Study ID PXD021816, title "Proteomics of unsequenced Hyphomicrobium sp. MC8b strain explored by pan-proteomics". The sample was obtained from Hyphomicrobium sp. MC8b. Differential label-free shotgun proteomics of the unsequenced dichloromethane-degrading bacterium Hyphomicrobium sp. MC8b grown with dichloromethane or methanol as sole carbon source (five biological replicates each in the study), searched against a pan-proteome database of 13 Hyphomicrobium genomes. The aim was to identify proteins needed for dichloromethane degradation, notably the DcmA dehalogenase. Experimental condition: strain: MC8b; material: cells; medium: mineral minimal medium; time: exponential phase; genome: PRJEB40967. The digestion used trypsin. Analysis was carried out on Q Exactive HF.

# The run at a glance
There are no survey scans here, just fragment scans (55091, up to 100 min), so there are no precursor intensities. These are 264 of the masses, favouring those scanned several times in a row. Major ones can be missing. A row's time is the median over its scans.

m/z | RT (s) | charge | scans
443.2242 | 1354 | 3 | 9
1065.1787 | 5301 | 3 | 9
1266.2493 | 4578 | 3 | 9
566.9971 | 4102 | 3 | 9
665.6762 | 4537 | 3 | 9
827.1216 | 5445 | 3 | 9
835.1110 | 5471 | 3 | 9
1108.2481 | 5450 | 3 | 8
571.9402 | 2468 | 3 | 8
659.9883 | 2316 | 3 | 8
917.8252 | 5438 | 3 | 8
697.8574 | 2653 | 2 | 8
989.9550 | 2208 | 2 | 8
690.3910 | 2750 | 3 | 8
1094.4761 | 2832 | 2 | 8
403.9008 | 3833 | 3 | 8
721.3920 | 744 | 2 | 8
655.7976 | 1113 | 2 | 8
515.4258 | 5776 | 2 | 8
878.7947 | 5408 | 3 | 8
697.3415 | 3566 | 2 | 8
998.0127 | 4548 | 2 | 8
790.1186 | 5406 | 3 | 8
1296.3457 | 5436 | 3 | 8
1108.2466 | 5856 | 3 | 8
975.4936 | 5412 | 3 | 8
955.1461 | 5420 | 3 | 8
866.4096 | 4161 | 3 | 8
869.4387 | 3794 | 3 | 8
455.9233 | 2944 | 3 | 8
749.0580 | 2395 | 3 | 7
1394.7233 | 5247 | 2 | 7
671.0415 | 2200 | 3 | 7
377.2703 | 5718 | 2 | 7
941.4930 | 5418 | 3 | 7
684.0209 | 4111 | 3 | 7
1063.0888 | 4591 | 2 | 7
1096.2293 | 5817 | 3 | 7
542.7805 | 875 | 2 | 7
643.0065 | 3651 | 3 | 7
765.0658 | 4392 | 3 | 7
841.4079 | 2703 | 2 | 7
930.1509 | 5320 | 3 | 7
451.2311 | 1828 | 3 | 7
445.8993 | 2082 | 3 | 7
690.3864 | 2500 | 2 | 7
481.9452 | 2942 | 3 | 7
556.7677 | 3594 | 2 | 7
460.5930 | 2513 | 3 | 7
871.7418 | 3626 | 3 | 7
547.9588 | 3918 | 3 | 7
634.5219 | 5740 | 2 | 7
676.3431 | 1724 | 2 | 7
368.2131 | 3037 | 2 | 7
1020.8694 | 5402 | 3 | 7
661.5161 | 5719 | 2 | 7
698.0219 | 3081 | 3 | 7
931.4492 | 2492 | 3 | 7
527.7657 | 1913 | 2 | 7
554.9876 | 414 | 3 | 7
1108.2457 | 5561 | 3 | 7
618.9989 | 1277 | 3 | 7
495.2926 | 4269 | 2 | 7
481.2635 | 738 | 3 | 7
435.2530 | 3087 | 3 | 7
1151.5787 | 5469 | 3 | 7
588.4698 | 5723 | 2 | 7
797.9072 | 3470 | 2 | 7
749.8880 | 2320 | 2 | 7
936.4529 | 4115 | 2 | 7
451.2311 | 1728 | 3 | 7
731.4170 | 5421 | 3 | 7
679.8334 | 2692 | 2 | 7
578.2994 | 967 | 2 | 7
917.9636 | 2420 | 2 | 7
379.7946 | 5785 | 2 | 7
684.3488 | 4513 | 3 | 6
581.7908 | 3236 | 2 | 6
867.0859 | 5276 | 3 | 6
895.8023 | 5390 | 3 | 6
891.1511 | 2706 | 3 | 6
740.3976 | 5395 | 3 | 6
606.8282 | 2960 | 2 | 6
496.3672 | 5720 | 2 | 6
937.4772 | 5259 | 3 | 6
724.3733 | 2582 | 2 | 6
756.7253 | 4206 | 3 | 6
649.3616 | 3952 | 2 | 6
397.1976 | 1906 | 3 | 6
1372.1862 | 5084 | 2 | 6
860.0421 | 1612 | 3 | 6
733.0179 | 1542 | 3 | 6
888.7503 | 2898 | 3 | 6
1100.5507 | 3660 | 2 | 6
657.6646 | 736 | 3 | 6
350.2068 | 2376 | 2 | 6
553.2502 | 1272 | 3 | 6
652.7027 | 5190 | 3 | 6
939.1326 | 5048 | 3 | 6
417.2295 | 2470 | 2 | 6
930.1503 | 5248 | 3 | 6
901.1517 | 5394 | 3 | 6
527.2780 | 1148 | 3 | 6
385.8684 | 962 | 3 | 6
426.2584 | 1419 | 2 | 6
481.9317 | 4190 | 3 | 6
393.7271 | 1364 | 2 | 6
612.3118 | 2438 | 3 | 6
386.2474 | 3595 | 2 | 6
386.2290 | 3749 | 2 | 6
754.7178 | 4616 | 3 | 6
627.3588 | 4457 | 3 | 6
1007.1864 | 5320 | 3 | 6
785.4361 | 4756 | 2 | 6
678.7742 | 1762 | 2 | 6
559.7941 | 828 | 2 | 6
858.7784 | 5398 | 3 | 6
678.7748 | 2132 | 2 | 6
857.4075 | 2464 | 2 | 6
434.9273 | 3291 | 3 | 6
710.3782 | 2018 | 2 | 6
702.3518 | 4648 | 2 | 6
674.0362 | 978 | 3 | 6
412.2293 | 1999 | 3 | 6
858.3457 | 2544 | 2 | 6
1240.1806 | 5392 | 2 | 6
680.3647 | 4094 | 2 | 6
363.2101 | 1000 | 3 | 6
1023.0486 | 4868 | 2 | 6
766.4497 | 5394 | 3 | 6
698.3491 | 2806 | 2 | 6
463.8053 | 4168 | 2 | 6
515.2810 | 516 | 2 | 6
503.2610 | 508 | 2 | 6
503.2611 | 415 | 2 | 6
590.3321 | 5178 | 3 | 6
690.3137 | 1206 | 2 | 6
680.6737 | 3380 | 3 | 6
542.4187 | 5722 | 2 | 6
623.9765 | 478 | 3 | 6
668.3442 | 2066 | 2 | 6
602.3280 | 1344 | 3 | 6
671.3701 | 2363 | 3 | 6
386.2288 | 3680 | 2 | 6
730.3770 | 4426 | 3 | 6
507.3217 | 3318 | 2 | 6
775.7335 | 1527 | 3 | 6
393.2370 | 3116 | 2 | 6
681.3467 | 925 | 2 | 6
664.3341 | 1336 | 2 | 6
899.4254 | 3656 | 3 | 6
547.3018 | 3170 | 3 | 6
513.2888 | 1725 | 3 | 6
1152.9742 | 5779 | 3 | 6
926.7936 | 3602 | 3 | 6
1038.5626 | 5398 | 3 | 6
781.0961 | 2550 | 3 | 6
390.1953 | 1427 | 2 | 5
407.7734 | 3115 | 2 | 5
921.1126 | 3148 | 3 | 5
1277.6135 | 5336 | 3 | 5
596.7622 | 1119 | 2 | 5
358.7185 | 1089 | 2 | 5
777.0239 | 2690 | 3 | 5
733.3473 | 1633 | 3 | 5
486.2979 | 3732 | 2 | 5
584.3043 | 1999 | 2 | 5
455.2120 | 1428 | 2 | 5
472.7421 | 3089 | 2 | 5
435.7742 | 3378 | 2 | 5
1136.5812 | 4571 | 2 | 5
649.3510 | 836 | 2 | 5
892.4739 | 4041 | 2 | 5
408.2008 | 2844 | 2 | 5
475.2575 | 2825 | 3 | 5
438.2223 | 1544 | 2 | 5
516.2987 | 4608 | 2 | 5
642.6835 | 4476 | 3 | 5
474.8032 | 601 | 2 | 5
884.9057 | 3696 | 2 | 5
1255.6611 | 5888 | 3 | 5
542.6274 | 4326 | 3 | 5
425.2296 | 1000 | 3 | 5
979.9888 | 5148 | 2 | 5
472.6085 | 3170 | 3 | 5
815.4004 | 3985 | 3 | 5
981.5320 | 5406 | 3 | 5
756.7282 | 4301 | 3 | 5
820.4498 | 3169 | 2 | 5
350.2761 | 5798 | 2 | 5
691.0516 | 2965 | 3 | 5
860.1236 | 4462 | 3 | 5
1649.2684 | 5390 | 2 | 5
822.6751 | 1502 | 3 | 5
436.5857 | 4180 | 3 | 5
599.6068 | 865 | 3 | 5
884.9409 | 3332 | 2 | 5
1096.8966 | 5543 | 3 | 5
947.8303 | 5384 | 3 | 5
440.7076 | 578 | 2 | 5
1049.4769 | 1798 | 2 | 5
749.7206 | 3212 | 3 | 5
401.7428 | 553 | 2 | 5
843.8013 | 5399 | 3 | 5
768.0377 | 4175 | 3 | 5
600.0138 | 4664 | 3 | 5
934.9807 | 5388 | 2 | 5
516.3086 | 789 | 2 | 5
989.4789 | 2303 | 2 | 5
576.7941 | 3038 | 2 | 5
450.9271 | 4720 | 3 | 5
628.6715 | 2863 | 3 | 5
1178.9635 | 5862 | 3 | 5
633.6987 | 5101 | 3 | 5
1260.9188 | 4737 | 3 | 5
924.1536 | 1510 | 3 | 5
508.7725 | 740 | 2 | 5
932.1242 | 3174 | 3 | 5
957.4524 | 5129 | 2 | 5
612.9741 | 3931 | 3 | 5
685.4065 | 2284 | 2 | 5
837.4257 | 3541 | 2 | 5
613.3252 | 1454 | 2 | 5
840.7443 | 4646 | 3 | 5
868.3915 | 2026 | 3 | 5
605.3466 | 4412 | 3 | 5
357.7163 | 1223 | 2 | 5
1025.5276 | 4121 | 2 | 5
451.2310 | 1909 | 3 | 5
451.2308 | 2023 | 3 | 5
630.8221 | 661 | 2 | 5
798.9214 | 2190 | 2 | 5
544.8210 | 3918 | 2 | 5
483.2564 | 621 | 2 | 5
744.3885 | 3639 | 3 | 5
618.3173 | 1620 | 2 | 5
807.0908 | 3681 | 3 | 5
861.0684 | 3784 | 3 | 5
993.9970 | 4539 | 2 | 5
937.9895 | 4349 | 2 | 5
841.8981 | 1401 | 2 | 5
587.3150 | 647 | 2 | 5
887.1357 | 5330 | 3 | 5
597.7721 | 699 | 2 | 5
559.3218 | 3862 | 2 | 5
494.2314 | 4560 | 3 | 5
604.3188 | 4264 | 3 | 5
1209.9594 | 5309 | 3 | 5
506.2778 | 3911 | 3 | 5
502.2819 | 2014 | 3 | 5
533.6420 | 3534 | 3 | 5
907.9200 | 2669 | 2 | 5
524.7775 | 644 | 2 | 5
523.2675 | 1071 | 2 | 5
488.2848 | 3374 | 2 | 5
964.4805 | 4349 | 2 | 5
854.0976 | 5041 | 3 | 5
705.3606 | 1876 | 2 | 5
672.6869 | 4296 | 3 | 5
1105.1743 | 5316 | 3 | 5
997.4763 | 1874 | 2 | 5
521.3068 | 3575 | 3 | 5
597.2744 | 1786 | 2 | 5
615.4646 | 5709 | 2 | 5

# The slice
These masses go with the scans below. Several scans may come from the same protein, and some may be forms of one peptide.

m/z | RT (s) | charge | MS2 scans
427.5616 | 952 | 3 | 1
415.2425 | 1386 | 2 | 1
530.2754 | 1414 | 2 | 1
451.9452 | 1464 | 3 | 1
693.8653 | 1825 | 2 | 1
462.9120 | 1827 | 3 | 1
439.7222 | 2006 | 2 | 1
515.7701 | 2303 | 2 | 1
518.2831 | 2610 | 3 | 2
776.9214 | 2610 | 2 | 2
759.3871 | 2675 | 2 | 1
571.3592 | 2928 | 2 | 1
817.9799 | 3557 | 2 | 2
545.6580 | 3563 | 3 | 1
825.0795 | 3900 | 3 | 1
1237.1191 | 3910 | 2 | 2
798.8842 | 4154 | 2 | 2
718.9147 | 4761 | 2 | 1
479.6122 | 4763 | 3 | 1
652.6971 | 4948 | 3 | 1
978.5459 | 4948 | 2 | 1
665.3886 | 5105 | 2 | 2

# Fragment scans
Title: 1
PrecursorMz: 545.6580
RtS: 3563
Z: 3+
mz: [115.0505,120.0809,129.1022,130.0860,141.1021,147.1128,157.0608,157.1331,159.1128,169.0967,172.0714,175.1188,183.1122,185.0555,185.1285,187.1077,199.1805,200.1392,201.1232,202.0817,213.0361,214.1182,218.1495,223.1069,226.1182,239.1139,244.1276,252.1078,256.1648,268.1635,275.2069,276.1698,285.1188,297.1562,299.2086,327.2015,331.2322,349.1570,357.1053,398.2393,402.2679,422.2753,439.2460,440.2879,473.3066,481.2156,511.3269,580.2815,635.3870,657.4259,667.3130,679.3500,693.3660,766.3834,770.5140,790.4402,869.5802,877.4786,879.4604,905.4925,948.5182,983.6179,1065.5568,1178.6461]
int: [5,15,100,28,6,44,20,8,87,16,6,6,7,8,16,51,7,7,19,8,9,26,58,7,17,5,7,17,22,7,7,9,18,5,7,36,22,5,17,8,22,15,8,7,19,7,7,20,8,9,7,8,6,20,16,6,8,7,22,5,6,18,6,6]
Explained peaks: 147.1128 = y1, 218.1495 = y2, 331.2322 = y3, 402.2679 = y4, 473.3066 = y5, 657.4259 = y7, 770.5140 = y8, 869.5802 = y9, 983.6179 = y10, 187.1077 = b2, 766.3834 = b8, 129.1022 = y1-H2O, 130.0860 = y1-NH3, 200.1392 = y2-H2O, 201.1232 = y2-NH3, 169.0967 = b2-H2O, 268.1635 = b3-H2O, 159.1128 = a2, 157.1331 = internal LA-CO, 185.1285 = internal LA, 214.1182 = internal NV, 226.1182 = internal SVG-H2O, 239.1139 = internal TH, 244.1276 = internal SVG, 252.1078 = internal HN, 256.1648 = internal LAA, 327.2015 = internal NVL, 440.2879 = internal NVLL
Leading candidate: VSVGATHNVLLAAALAK (near certain)
Protein: UDP-N-acetylglucosamine 1-carboxyvinyltransferase (murA, A0A1I7MVP9, Hyphomicrobium facile)

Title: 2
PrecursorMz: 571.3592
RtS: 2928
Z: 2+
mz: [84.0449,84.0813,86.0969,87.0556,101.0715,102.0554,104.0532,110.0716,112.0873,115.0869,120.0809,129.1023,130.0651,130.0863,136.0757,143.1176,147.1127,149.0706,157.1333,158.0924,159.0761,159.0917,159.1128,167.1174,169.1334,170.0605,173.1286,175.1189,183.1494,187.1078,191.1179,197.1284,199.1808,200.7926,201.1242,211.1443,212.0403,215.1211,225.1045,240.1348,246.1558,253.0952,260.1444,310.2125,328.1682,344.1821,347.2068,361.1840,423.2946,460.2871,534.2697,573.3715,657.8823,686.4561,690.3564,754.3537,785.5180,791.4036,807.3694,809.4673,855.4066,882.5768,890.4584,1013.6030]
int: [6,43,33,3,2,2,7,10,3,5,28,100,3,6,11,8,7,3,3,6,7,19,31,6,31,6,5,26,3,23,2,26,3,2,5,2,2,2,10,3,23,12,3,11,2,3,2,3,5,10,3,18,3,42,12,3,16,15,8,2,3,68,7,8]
Explained peaks: 175.1189 = y1, 246.1558 = y2, 347.2068 = y3, 460.2871 = y4, 573.3715 = y5, 686.4561 = y6, 785.5180 = y7, 882.5768 = y8, 260.1444 = b2, 158.0924 = y1-NH3, 310.2125 = internal PVI, 328.1682 = internal MPV, 423.2946 = internal PVII, 84.0813 = K-NH3 immonium, 86.0969 = L/I immonium, 104.0532 = M immonium, 112.0873 = R-NH3 immonium
Leading candidate: KMPVIILTAR (toss-up); else KMPVILLTAR (toss-up)
Protein: Two component transcriptional regulator, winged helix family (SAMN04488557_4206, A0A1I7NX07, Hyphomicrobium facile)

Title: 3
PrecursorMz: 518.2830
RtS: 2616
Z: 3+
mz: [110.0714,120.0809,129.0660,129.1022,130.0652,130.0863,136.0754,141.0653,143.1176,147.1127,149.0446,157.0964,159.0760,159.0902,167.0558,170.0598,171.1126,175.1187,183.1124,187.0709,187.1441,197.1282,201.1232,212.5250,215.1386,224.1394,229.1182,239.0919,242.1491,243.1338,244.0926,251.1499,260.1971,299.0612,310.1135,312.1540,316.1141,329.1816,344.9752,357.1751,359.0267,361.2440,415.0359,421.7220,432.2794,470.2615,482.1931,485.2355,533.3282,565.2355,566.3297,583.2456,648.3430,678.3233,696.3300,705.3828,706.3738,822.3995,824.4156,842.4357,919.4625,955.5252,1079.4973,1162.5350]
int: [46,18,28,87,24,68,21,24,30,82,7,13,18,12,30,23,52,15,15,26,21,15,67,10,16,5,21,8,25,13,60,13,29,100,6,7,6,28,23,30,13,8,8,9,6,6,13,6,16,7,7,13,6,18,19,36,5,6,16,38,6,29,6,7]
Explained peaks: 147.1127 = y1, 260.1971 = y2, 361.2440 = y3, 432.2794 = y4, 533.3282 = y5, 705.3828 = y7, 842.4357 = y8, 421.7220 = y8++, 955.5252 = y9, 171.1126 = b2, 242.1491 = b3, 357.1751 = b4, 470.2615 = b5, 129.1022 = y1-H2O, 130.0863 = y1-NH3, 824.4156 = y8-H2O, 224.1394 = b3-H2O, 143.1176 = a2, 329.1816 = a4, 244.0926 = internal GAD, 310.1135 = internal HGD, 110.0714 = H immonium
Leading candidate: LGADIQLHGDTATIK (near certain)
Protein: a variant or close relative of UDP-N-acetylglucosamine 1-carboxyvinyltransferase (murA, A0A1I7MVP9, Hyphomicrobium facile)

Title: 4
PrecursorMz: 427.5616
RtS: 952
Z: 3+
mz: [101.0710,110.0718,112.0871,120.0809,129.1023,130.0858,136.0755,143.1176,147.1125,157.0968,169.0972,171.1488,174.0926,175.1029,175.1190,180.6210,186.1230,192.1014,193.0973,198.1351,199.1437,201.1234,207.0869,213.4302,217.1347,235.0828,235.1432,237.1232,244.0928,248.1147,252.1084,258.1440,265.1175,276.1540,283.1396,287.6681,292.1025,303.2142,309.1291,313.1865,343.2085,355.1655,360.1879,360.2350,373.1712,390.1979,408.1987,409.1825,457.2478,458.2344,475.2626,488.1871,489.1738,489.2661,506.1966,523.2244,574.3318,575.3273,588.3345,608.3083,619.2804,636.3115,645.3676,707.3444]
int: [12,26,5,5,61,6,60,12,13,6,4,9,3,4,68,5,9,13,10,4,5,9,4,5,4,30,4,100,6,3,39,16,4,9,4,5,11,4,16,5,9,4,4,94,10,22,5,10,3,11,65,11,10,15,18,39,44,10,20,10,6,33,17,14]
Explained peaks: 175.1190 = y1, 303.2142 = y2, 360.2350 = y3, 180.6210 = y3++, 475.2626 = y4, 574.3318 = y5, 287.6681 = y5++, 645.3676 = y6, 252.1084 = b2, 309.1291 = b3, 408.1987 = b4, 523.2244 = b5, 636.3115 = b6, 707.3444 = b7, 343.2085 = y3-NH3, 457.2478 = y4-H2O, 458.2344 = y4-NH3, 235.0828 = b2-NH3, 292.1025 = b3-NH3, 506.1966 = b5-NH3, 619.2804 = b6-NH3, 129.1023 = internal GV-CO, 157.0968 = internal GV, 186.1230 = internal GK, 409.1825 = internal HGVD, 110.0718 = H immonium, 112.0871 = R-NH3 immonium
Leading candidate: NHGVDLAVDGKR (near certain)
Protein: UDP-N-acetylglucosamine 1-carboxyvinyltransferase (murA, A0A1I7MVP9, Hyphomicrobium facile)

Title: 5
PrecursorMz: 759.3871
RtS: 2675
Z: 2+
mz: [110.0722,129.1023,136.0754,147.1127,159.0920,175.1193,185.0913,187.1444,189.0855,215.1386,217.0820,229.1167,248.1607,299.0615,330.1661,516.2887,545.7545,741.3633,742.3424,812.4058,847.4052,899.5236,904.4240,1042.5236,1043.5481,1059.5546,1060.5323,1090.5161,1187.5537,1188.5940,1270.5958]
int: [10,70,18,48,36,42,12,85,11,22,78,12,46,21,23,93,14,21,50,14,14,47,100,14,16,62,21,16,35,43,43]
Explained peaks: 147.1127 = y1, 248.1607 = y2, 899.5236 = y8, 1059.5546 = y9, 1188.5940 = y10, 217.0820 = b2, 330.1661 = b3, 1270.5958 = b11, 129.1023 = y1-H2O, 1042.5236 = y9-NH3, 189.0855 = a2
Leading candidate: SEIEC[+57.0215]GPIRLDTK (near certain)
Protein: a variant or close relative of Two component transcriptional regulator, winged helix family (SAMN04488557_4206, A0A1I7NX07, Hyphomicrobium facile)

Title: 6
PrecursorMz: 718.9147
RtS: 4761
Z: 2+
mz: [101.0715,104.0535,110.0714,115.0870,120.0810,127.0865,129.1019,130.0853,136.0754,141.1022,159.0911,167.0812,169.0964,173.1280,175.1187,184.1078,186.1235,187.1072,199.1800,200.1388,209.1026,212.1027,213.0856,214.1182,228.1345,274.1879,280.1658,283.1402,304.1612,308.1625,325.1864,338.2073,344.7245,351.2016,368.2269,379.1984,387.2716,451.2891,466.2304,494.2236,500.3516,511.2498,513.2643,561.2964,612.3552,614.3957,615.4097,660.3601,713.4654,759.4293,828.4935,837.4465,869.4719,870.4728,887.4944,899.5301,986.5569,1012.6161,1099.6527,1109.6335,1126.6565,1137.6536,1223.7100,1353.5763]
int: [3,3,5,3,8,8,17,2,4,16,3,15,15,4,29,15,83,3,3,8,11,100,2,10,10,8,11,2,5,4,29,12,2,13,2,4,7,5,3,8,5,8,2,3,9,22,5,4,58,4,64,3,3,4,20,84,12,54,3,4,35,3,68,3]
Explained peaks: 175.1187 = y1, 274.1879 = y2, 387.2716 = y3, 500.3516 = y4, 614.3957 = y5, 713.4654 = y6, 828.4935 = y7, 899.5301 = y8, 1012.6161 = y9, 1126.6565 = y10, 1223.7100 = y11, 612.3552 = y11++, 214.1182 = b2, 1109.6335 = y10-NH3, 186.1235 = a2, 184.1078 = internal PN-CO, 200.1388 = internal NL-CO, 212.1027 = internal PN, 228.1345 = internal NL, 325.1864 = internal PNL, 511.2498 = internal PNLAD
Leading candidate: NVPNLADVNLLVR (near certain)
Protein: UDP-N-acetylglucosamine 1-carboxyvinyltransferase (murA, A0A1I7MVP9, Hyphomicrobium facile)

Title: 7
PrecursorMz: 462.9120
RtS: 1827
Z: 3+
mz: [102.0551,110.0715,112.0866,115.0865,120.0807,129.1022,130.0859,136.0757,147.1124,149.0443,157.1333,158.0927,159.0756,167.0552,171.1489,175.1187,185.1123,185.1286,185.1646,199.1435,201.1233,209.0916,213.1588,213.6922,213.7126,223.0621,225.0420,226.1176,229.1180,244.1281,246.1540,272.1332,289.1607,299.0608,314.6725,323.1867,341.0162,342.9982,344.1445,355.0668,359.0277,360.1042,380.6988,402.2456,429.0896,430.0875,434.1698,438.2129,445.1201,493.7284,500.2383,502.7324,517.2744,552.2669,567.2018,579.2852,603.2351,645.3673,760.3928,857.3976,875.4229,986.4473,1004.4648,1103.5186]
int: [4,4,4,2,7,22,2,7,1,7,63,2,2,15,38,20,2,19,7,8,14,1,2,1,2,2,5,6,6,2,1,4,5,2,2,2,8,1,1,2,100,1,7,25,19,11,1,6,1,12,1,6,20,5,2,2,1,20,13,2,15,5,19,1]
Explained peaks: 175.1187 = y1, 289.1607 = y2, 402.2456 = y3, 517.2744 = y4, 645.3673 = y5, 323.1867 = y5++, 760.3928 = y6, 380.6988 = y6++, 875.4229 = y7, 438.2129 = y7++, 1004.4648 = y8, 502.7324 = y8++, 1103.5186 = y9, 552.2669 = y9++, 185.1286 = b2, 158.0927 = y1-NH3, 272.1332 = y2-NH3, 500.2383 = y4-NH3, 314.6725 = y5-NH3++, 857.3976 = y7-H2O, 986.4473 = y8-H2O, 493.7284 = y8-H2O++, 157.1333 = a2, 171.1489 = internal VV-CO, 185.1646 = internal LV-CO, 199.1435 = internal VV, 201.1233 = internal VE-CO, 213.1588 = internal LV, 229.1180 = internal VE, 244.1281 = internal DK, 344.1445 = internal VED, 360.1042 = internal EDD, 102.0551 = E immonium, 112.0866 = R-NH3 immonium
Leading candidate: ALVVEDDKDLNR (near certain)
Protein: Two component transcriptional regulator, winged helix family (SAMN04488557_4206, A0A1I7NX07, Hyphomicrobium facile)

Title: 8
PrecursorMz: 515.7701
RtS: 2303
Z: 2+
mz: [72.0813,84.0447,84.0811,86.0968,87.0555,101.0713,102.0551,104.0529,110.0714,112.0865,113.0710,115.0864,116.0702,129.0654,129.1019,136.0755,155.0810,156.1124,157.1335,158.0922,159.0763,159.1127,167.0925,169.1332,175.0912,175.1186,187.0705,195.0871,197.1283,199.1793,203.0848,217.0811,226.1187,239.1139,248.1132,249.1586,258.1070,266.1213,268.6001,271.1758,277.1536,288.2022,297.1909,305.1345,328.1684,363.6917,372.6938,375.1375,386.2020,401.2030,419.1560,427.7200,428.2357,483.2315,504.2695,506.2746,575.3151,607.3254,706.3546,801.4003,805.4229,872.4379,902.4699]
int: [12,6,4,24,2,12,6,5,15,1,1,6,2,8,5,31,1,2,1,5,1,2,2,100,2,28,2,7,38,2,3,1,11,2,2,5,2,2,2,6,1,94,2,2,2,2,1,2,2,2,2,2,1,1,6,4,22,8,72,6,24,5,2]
Explained peaks: 175.1186 = y1, 288.2022 = y2, 504.2695 = y4, 575.3151 = y5, 706.3546 = y6, 805.4229 = y7, 902.4699 = y8, 129.0654 = b2, 226.1187 = b3, 158.0922 = y1-NH3, 271.1758 = y2-NH3, 386.2020 = y3-NH3, 101.0713 = a2, 169.1332 = internal PV-CO, 175.0912 = internal MA-CO, 197.1283 = internal PV, 203.0848 = internal MA, 217.0811 = internal TD, 328.1684 = internal PVM, 401.2030 = internal ATDL, 419.1560 = internal MATD, 72.0813 = V immonium, 86.0968 = L/I immonium, 104.0529 = M immonium, 112.0865 = R-NH3 immonium
Leading candidate: GAPVMATDLR (near certain)
Protein: UDP-N-acetylglucosamine 1-carboxyvinyltransferase (murA, A0A1I7MVP9, Hyphomicrobium facile)

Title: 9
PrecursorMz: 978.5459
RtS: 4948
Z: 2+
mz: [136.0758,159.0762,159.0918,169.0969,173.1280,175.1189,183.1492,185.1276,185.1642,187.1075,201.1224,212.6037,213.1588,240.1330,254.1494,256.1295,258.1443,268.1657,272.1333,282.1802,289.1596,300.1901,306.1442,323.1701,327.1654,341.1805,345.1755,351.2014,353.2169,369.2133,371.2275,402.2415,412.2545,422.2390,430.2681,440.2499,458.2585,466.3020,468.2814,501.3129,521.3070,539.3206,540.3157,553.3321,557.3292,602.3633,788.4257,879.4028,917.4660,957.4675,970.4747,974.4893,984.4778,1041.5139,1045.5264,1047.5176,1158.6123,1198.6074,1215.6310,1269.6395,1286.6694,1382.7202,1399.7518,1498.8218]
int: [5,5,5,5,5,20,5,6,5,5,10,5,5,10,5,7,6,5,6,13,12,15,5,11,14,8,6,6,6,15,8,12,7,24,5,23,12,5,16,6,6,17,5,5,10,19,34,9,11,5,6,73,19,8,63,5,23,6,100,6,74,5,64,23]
Explained peaks: 175.1189 = y1, 289.1596 = y2, 402.2415 = y3, 501.3129 = y4, 602.3633 = y5, 788.4257 = y7, 917.4660 = y8, 974.4893 = y9, 1045.5264 = y10, 1158.6123 = y11, 1215.6310 = y12, 1286.6694 = y13, 1399.7518 = y14, 1498.8218 = y15, 159.0762 = b2, 258.1443 = b3, 345.1755 = b4, 458.2585 = b5, 557.3292 = b6, 272.1333 = y2-NH3, 957.4675 = y9-NH3, 1198.6074 = y12-NH3, 1269.6395 = y13-NH3, 1382.7202 = y14-NH3, 240.1330 = b3-H2O, 327.1654 = b4-H2O, 440.2499 = b5-H2O, 539.3206 = b6-H2O, 430.2681 = a5, 169.0969 = internal SV-H2O, 173.1280 = internal SL-CO, 185.1276 = internal IA, 185.1642 = internal LV-CO, 187.1075 = internal SV, 201.1224 = internal SL, 213.1588 = internal LV, 282.1802 = internal VSL-H2O, 300.1901 = internal VSL
Leading candidate: ASVSLVIAGLAGEGETVINR (near certain)
Protein: UDP-N-acetylglucosamine 1-carboxyvinyltransferase (murA, A0A1I7MVP9, Hyphomicrobium facile)

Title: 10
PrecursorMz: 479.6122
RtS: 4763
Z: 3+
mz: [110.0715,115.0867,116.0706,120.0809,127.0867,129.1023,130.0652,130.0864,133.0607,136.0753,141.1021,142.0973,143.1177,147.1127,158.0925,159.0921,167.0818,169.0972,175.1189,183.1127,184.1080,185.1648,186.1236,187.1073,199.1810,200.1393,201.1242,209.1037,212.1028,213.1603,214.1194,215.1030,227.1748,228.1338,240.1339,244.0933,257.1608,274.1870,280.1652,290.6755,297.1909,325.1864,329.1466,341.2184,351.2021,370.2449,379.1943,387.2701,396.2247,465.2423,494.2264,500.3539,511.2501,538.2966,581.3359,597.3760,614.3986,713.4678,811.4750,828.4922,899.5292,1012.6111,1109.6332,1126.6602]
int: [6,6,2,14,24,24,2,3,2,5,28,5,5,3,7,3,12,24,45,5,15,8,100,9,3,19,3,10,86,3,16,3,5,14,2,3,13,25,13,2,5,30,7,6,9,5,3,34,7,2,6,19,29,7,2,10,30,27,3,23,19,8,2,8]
The same neutral mass as scan 6, at another charge and at about the same time. The peaks in common include that scan's y3, y4, y5, y6, y7, y8, y9 and y10.
Explained peaks: 175.1189 = y1, 274.1870 = y2, 387.2701 = y3, 500.3539 = y4, 614.3986 = y5, 713.4678 = y6, 828.4922 = y7, 899.5292 = y8, 1012.6111 = y9, 1126.6602 = y10, 214.1194 = b2, 538.2966 = b5, 158.0925 = y1-NH3, 257.1608 = y2-NH3, 370.2449 = y3-NH3, 597.3760 = y5-NH3, 811.4750 = y7-NH3, 1109.6332 = y10-NH3, 186.1236 = a2, 184.1080 = internal PN-CO, 185.1648 = internal LV-CO, 187.1073 = internal DV-CO, 199.1810 = internal LL-CO, 200.1393 = internal NL-CO, 212.1028 = internal PN, 213.1603 = internal LV, 215.1030 = internal DV, 227.1748 = internal LL, 228.1338 = internal NL, 325.1864 = internal PNL, 329.1466 = internal DVN, 341.2184 = internal NLL, 396.2247 = internal PNLA, 511.2501 = internal PNLAD
Leading candidate: NVPNLADVNLLVR (near certain)
Protein: UDP-N-acetylglucosamine 1-carboxyvinyltransferase (murA, A0A1I7MVP9, Hyphomicrobium facile)

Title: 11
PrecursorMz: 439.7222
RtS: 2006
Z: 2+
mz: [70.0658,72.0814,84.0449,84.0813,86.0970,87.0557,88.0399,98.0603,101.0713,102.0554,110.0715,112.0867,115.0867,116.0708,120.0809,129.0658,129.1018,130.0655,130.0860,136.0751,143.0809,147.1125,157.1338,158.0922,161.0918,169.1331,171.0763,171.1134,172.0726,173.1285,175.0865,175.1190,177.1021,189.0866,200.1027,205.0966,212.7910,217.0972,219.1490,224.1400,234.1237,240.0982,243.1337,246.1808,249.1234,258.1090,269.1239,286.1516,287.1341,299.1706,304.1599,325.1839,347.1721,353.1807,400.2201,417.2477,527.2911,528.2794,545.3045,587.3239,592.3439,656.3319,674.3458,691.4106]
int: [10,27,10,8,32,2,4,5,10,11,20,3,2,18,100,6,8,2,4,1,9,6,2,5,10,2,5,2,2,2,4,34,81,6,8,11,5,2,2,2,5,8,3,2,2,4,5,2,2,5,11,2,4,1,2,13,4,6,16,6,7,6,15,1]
Explained peaks: 175.1190 = y1, 304.1599 = y2, 417.2477 = y3, 545.3045 = y4, 674.3458 = y5, 205.0966 = b2, 158.0922 = y1-NH3, 286.1516 = y2-H2O, 287.1341 = y2-NH3, 400.2201 = y3-NH3, 527.2911 = y4-H2O, 528.2794 = y4-NH3, 656.3319 = y5-H2O, 177.1021 = a2, 240.0982 = internal EQ-H2O, 243.1337 = internal LE, 258.1090 = internal EQ, 84.0449 = E-H2O immonium, 86.0970 = L/I immonium, 101.0713 = Q immonium, 102.0554 = E immonium, 112.0867 = R-NH3 immonium, 120.0809 = F immonium
Leading candidate: GFEQLER (near certain)
Protein: UDP-N-acetylglucosamine 1-carboxyvinyltransferase (murA, A0A1I7MVP9, Hyphomicrobium facile)

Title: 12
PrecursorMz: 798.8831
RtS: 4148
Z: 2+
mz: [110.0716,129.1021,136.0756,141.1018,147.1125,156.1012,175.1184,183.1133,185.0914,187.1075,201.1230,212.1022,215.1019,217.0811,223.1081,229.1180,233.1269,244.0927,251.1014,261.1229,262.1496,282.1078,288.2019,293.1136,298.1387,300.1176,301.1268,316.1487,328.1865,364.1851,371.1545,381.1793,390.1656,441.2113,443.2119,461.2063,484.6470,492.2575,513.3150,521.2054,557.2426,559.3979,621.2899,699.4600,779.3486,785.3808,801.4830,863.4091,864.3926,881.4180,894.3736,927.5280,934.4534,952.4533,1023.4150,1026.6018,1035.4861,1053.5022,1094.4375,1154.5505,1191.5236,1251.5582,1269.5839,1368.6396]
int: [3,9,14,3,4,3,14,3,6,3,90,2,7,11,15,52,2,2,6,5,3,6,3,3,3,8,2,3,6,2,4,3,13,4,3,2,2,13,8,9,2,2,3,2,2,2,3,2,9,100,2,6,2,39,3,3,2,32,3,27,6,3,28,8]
Explained peaks: 175.1184 = y1, 262.1496 = y2, 492.2575 = y4, 881.4180 = y7, 441.2113 = y7++, 952.4533 = y8, 1053.5022 = y9, 1154.5505 = y10, 1269.5839 = y11, 1368.6396 = y12, 229.1180 = b2, 328.1865 = b3, 443.2119 = b4, 863.4091 = y7-H2O, 864.3926 = y7-NH3, 934.4534 = y8-H2O, 1035.4861 = y9-H2O, 1251.5582 = y11-H2O, 201.1230 = a2, 187.1075 = internal VS, 215.1019 = internal VD, 217.0811 = internal DT, 233.1269 = internal PY-CO, 261.1229 = internal PY, 293.1136 = internal YE, 298.1387 = internal VDT-H2O, 316.1487 = internal VDT, 390.1656 = internal PYE, 521.2054 = internal PYEM, 136.0756 = Y immonium
Leading candidate: DIVDTTAPYEMVSR (near certain)
Protein: UDP-N-acetylglucosamine 1-carboxyvinyltransferase (murA, A0A1I7MVP9, Hyphomicrobium facile)

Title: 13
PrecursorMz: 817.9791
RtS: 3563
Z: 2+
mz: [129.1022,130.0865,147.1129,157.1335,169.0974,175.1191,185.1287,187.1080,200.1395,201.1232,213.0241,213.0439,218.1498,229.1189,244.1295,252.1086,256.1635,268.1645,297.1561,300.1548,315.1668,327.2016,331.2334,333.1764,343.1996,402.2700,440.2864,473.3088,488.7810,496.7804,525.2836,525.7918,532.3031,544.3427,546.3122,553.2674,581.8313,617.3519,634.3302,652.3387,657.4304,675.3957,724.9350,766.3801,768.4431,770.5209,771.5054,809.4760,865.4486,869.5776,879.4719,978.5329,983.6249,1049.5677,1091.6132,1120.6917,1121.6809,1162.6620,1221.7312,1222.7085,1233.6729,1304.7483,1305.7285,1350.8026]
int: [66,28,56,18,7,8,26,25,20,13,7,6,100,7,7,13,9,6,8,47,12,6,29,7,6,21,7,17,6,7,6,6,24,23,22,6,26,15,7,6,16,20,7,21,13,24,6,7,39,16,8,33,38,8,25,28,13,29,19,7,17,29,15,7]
Same neutral mass as scan 1, at another charge and at about the same time. The peaks in common include scan 1's y2, y3, y4, y5, y7, y8, y9 and y10.
Explained peaks: 147.1129 = y1, 218.1498 = y2, 331.2334 = y3, 402.2700 = y4, 473.3088 = y5, 544.3427 = y6, 657.4304 = y7, 770.5209 = y8, 869.5776 = y9, 983.6249 = y10, 1120.6917 = y11, 1221.7312 = y12, 675.3957 = y14++, 724.9350 = y15++, 768.4431 = y16++, 187.1080 = b2, 343.1996 = b4, 652.3387 = b7, 766.3801 = b8, 865.4486 = b9, 978.5329 = b10, 1091.6132 = b11, 546.3122 = b11++, 1162.6620 = b12, 581.8313 = b12++, 1233.6729 = b13, 617.3519 = b13++, 1304.7483 = b14, 129.1022 = y1-H2O, 130.0865 = y1-NH3, 200.1395 = y2-H2O, 201.1232 = y2-NH3, 169.0974 = b2-H2O, 268.1645 = b3-H2O, 634.3302 = b7-H2O, 809.4760 = prec-NH3++, 157.1335 = internal LA-CO, 185.1287 = internal LA, 244.1295 = internal SVG, 252.1086 = internal HN, 256.1635 = internal LAA, 315.1668 = internal SVGA, 327.2016 = internal NVL, 440.2864 = internal NVLL
Leading candidate: VSVGATHNVLLAAALAK (very likely)
Protein: UDP-N-acetylglucosamine 1-carboxyvinyltransferase (murA, A0A1I7MVP9, Hyphomicrobium facile)

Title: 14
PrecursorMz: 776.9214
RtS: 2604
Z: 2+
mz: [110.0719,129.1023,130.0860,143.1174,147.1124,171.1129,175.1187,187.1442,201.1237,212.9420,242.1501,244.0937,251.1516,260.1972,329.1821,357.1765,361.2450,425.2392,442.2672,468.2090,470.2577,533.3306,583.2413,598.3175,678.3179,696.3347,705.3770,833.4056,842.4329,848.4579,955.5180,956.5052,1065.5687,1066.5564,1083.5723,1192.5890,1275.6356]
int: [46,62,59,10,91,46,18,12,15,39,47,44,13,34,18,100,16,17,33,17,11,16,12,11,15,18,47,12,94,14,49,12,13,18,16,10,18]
Same neutral mass as scan 3, in a different charge state and at about the same time. Recurring here: that scan's b5, y1, y2, y3, y5, y7, y8 and y9.
Explained peaks: 147.1124 = y1, 260.1972 = y2, 361.2450 = y3, 533.3306 = y5, 705.3770 = y7, 842.4329 = y8, 955.5180 = y9, 1083.5723 = y10, 171.1129 = b2, 242.1501 = b3, 357.1765 = b4, 470.2577 = b5, 598.3175 = b6, 848.4579 = b8, 1192.5890 = b12, 129.1023 = y1-H2O, 130.0860 = y1-NH3, 1065.5687 = y10-H2O, 1066.5564 = y10-NH3, 1275.6356 = b13-H2O, 143.1174 = a2, 329.1821 = a4, 442.2672 = a5, 244.0937 = internal GAD, 251.1516 = internal LH, 110.0719 = H immonium
Leading candidate: LGADIQLHGDTATIK (near certain)
Protein: a variant or close relative of UDP-N-acetylglucosamine 1-carboxyvinyltransferase (murA, A0A1I7MVP9, Hyphomicrobium facile)

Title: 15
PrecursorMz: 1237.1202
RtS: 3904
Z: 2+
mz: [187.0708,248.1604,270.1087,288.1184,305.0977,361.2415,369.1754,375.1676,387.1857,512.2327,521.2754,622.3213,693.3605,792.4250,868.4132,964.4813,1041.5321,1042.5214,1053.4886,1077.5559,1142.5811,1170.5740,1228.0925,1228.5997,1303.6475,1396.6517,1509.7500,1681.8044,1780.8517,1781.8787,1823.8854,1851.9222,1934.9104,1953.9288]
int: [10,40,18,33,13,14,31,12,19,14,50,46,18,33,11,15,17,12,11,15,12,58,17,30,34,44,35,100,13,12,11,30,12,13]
Explained peaks: 187.0708 = b2, 288.1184 = b3, 387.1857 = b4, 1041.5321 = b10, 1170.5740 = b11, 1396.6517 = b13, 1509.7500 = b14, 1681.8044 = b16, 1780.8517 = b17, 1851.9222 = b18, 270.1087 = b3-H2O, 369.1754 = b4-H2O, 868.4132 = b9-NH3, 1142.5811 = a11, 512.2327 = internal PEIGD
Leading candidate: GETVIENAAREPEIGDVALC[+57.0215]LSK with an M+2 precursor (very likely)
Protein: UDP-N-acetylglucosamine 1-carboxyvinyltransferase (murA, A0A1I7MVP9, Hyphomicrobium facile)

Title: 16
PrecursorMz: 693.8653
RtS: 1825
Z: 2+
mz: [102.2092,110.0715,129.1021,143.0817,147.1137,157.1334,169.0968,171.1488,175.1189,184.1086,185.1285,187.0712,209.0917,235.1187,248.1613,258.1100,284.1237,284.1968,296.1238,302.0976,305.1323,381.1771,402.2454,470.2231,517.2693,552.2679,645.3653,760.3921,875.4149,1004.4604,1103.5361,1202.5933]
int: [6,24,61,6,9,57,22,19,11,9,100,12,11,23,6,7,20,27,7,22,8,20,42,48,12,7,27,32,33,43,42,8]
Same neutral mass as scan 7, at another charge and at about the same time. Recurring here: scan 7's y3, y4, y5, y6, y7, y8, y9 and y9++.
Explained peaks: 175.1189 = y1, 402.2454 = y3, 517.2693 = y4, 645.3653 = y5, 760.3921 = y6, 875.4149 = y7, 1004.4604 = y8, 1103.5361 = y9, 552.2679 = y9++, 1202.5933 = y10, 185.1285 = b2, 284.1968 = b3, 157.1334 = a2
Leading candidate: ALVVEDDKDLNR (near certain)
Protein: Two component transcriptional regulator, winged helix family (SAMN04488557_4206, A0A1I7NX07, Hyphomicrobium facile)

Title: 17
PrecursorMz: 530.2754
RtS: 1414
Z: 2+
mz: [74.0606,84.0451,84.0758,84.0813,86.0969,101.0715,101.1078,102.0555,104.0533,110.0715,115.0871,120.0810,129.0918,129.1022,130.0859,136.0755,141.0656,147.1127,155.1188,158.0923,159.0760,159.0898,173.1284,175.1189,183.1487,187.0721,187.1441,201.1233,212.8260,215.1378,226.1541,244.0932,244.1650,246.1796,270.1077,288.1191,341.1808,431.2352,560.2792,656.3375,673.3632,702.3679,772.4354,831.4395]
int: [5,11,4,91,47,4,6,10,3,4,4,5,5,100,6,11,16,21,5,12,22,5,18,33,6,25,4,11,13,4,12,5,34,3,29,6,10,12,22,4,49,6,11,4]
Explained peaks: 175.1189 = y1, 431.2352 = y4, 560.2792 = y5, 673.3632 = y6, 772.4354 = y7, 187.0721 = b2, 288.1191 = b3, 158.0923 = y1-NH3, 656.3375 = y6-NH3, 270.1077 = b3-H2O, 159.0760 = a2, 74.0606 = T immonium, 84.0451 = E-H2O immonium, 86.0969 = L/I immonium, 102.0555 = E immonium
Leading candidate: GETVIENAAR (near certain)
Protein: UDP-N-acetylglucosamine 1-carboxyvinyltransferase (murA, A0A1I7MVP9, Hyphomicrobium facile)

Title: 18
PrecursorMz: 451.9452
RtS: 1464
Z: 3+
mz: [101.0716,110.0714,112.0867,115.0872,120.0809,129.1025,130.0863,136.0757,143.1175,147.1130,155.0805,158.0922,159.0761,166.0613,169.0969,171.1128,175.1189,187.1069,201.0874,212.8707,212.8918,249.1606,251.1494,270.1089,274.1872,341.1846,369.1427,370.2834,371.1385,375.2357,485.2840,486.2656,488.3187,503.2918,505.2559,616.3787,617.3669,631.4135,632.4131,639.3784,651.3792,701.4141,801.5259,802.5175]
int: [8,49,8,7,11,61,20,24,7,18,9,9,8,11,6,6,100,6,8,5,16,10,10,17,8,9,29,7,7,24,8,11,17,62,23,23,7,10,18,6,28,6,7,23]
Explained peaks: 175.1189 = y1, 274.1872 = y2, 375.2357 = y3, 503.2918 = y4, 616.3787 = y5, 129.1025 = b2++, 370.2834 = b3, 639.3784 = b6, 158.0922 = y1-NH3, 485.2840 = y4-H2O, 486.2656 = y4-NH3, 155.0805 = internal PG, 270.1089 = internal PGD, 101.0716 = Q immonium, 112.0867 = R-NH3 immonium
Leading candidate: KKIPGDVIQTVR (near certain)
Protein: Two component transcriptional regulator, winged helix family (SAMN04488557_4206, A0A1I7NX07, Hyphomicrobium facile)

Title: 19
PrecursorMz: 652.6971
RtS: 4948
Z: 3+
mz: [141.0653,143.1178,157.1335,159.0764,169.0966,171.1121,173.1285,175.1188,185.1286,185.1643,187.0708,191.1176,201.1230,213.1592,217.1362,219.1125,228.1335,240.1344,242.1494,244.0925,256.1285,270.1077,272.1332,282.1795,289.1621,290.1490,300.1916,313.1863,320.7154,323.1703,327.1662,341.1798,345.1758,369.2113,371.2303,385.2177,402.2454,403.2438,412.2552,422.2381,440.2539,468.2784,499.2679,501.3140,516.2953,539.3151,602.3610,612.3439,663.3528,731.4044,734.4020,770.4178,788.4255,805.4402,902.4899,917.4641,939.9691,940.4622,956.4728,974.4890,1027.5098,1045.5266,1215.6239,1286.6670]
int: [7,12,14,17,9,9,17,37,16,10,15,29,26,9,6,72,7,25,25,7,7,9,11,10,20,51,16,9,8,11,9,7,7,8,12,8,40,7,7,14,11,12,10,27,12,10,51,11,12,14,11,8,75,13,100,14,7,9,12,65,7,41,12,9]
The same neutral mass as scan 9, at another charge and at about the same time. Recurring here: scan 9's y4, y5, y7, y8, y9, y10, y12 and y13.
Explained peaks: 175.1188 = y1, 289.1621 = y2, 402.2454 = y3, 501.3140 = y4, 602.3610 = y5, 731.4044 = y6, 788.4255 = y7, 917.4641 = y8, 974.4890 = y9, 1045.5266 = y10, 1215.6239 = y12, 1286.6670 = y13, 159.0764 = b2, 345.1758 = b4, 272.1332 = y2-NH3, 385.2177 = y3-NH3, 770.4178 = y7-H2O, 956.4728 = y9-H2O, 1027.5098 = y10-H2O, 141.0653 = b2-H2O, 240.1344 = b3-H2O, 327.1662 = b4-H2O, 440.2539 = b5-H2O, 539.3151 = b6-H2O, 143.1178 = internal GL-CO, 157.1335 = internal IA-CO, 171.1121 = internal GL, 173.1285 = internal SL-CO, 185.1286 = internal IA, 185.1643 = internal LV-CO, 187.0708 = internal GE, 201.1230 = internal SL, 213.1592 = internal LV, 228.1335 = internal IN, 242.1494 = internal IAG, 244.0925 = internal GEG, 282.1795 = internal VSL-H2O, 300.1916 = internal VSL, 313.1863 = internal AGLA
Leading candidate: ASVSLVIAGLAGEGETVINR (near certain)
Protein: UDP-N-acetylglucosamine 1-carboxyvinyltransferase (murA, A0A1I7MVP9, Hyphomicrobium facile)

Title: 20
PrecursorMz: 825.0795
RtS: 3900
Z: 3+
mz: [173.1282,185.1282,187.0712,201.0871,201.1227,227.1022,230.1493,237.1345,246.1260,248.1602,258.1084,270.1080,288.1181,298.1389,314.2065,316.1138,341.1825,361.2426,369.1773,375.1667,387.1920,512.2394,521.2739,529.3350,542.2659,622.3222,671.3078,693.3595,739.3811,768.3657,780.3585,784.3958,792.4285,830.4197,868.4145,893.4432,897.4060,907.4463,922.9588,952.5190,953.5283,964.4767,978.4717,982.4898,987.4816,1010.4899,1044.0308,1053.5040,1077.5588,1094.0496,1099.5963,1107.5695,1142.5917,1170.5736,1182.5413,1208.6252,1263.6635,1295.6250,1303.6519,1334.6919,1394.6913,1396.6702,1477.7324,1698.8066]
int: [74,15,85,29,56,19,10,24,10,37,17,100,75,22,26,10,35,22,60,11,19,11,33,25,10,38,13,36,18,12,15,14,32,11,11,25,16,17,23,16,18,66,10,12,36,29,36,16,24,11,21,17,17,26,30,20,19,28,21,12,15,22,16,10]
Explained peaks: nothing assigned
Leading candidate: unknown

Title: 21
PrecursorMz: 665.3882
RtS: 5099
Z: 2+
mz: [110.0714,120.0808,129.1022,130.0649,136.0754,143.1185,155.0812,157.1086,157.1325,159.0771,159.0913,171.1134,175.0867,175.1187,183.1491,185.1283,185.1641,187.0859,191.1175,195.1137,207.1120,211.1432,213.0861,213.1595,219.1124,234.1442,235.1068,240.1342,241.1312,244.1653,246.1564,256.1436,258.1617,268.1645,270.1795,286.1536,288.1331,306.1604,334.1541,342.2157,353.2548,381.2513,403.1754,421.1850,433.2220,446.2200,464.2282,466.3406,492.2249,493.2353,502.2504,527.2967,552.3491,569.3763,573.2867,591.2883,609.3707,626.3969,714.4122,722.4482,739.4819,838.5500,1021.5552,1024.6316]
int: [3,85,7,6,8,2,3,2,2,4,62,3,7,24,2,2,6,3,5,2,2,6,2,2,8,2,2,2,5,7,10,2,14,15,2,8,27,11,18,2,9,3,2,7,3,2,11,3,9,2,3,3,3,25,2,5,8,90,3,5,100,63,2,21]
Explained peaks: 175.1187 = y1, 246.1564 = y2, 569.3763 = y5, 626.3969 = y6, 739.4819 = y7, 838.5500 = y8, 1024.6316 = y9, 159.0771 = b2, 492.2249 = b4, 591.2883 = b5, 157.1086 = y1-H2O, 342.2157 = y3-NH3, 552.3491 = y5-NH3, 609.3707 = y6-NH3, 722.4482 = y7-NH3, 288.1331 = b3-H2O, 573.2867 = b5-H2O, 464.2282 = a4, 143.1185 = internal LG-CO, 155.0812 = internal GP, 157.1325 = internal IA-CO, 171.1134 = internal LG, 183.1491 = internal PL-CO, 185.1283 = internal IA, 185.1641 = internal VL-CO, 207.1120 = internal SF-CO, 211.1432 = internal PL, 213.1595 = internal VL, 235.1068 = internal SF, 258.1617 = internal WV-CO, 268.1645 = internal LGP, 270.1795 = internal VLG, 286.1536 = internal WV, 306.1604 = internal FW-CO, 334.1541 = internal FW, 381.2513 = internal LGPL, 403.1754 = internal SFW-H2O, 421.1850 = internal SFW, 433.2220 = internal FWV, 120.0808 = F immonium, 159.0913 = W immonium
Leading candidate: ASFWVLGPLIAR (near certain)
Protein: a variant or close relative of UDP-N-acetylglucosamine 1-carboxyvinyltransferase (murA, A0A1I7MVP9, Hyphomicrobium facile)

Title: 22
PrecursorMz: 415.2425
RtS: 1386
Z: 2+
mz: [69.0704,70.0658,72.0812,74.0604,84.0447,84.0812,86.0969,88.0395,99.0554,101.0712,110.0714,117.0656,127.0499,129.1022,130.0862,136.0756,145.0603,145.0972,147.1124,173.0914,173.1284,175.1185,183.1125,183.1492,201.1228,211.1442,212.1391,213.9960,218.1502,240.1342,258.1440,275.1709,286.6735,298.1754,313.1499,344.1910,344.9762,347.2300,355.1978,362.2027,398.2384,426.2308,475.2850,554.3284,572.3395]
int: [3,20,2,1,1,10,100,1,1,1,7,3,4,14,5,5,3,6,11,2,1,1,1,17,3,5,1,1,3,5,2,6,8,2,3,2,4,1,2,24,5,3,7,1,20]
Explained peaks: 147.1124 = y1, 218.1502 = y2, 275.1709 = y3, 362.2027 = y4, 475.2850 = y5, 572.3395 = y6, 286.6735 = y6++, 145.0603 = b2, 258.1440 = b3, 355.1978 = b4, 129.1022 = y1-H2O, 130.0862 = y1-NH3, 201.1228 = y2-NH3, 344.1910 = y4-H2O, 173.0914 = y4-NH3++, 554.3284 = y6-H2O, 127.0499 = b2-H2O, 240.1342 = b3-H2O, 117.0656 = a2, 183.1492 = internal IP-CO, 211.1442 = internal IP, 298.1754 = internal SIP, 426.2308 = internal PISGA, 70.0658 = P immonium, 84.0812 = K-NH3 immonium, 86.0969 = L/I immonium
Leading candidate: GSIPISGAK (near certain)
Protein: UDP-N-acetylglucosamine 1-carboxyvinyltransferase (murA, A0A1I7MVP9, Hyphomicrobium facile)

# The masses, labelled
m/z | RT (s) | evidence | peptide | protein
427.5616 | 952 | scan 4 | NHGVDLAVDGKR | murA
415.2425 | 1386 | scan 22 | GSIPISGAK | murA
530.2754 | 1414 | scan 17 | GETVIENAAR | murA
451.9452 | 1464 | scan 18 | KKIPGDVIQTVR | Two component transcriptional regulator, winged helix family (A0A1I7NX07)
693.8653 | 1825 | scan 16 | ALVVEDDKDLNR | Two component transcriptional regulator, winged helix family (A0A1I7NX07)
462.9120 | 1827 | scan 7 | ALVVEDDKDLNR | Two component transcriptional regulator, winged helix family (A0A1I7NX07)
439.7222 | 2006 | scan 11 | GFEQLER | murA
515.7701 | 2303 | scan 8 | GAPVMATDLR | murA
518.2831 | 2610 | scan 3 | LGADIQLHGDTATIK | a variant or close relative of murA
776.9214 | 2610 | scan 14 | LGADIQLHGDTATIK | a variant or close relative of murA
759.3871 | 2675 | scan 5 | SEIEC[+57.0215]GPIRLDTK | a variant or close relative of Two component transcriptional regulator, winged helix family (A0A1I7NX07)
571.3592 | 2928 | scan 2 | KMPVIILTAR (I or L uncertain) | Two component transcriptional regulator, winged helix family (A0A1I7NX07)
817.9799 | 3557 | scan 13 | VSVGATHNVLLAAALAK | murA
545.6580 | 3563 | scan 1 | VSVGATHNVLLAAALAK | murA
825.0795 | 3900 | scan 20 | not assigned | -
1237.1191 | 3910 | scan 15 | GETVIENAAREPEIGDVALC[+57.0215]LSK with an M+2 precursor | murA
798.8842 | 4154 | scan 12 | DIVDTTAPYEMVSR | murA
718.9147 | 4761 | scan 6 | NVPNLADVNLLVR | murA
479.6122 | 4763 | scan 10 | NVPNLADVNLLVR | murA
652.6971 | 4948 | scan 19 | ASVSLVIAGLAGEGETVINR | murA
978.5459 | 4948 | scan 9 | ASVSLVIAGLAGEGETVINR | murA
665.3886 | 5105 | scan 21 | ASFWVLGPLIAR | a variant or close relative of murA

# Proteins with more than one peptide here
- Scans 1, 3, 4, 6, 8, 9, 10, 11, 12, 13, 14, 15, 17, 19, 21 and 22: 12 peptides of UDP-N-acetylglucosamine 1-carboxyvinyltransferase (murA, A0A1I7MVP9, Hyphomicrobium facile) or of its close relatives.
- Scans 2, 5, 7, 16 and 18: 4 peptides of Two component transcriptional regulator, winged helix family (SAMN04488557_4206, A0A1I7NX07, Hyphomicrobium facile) or of its close relatives.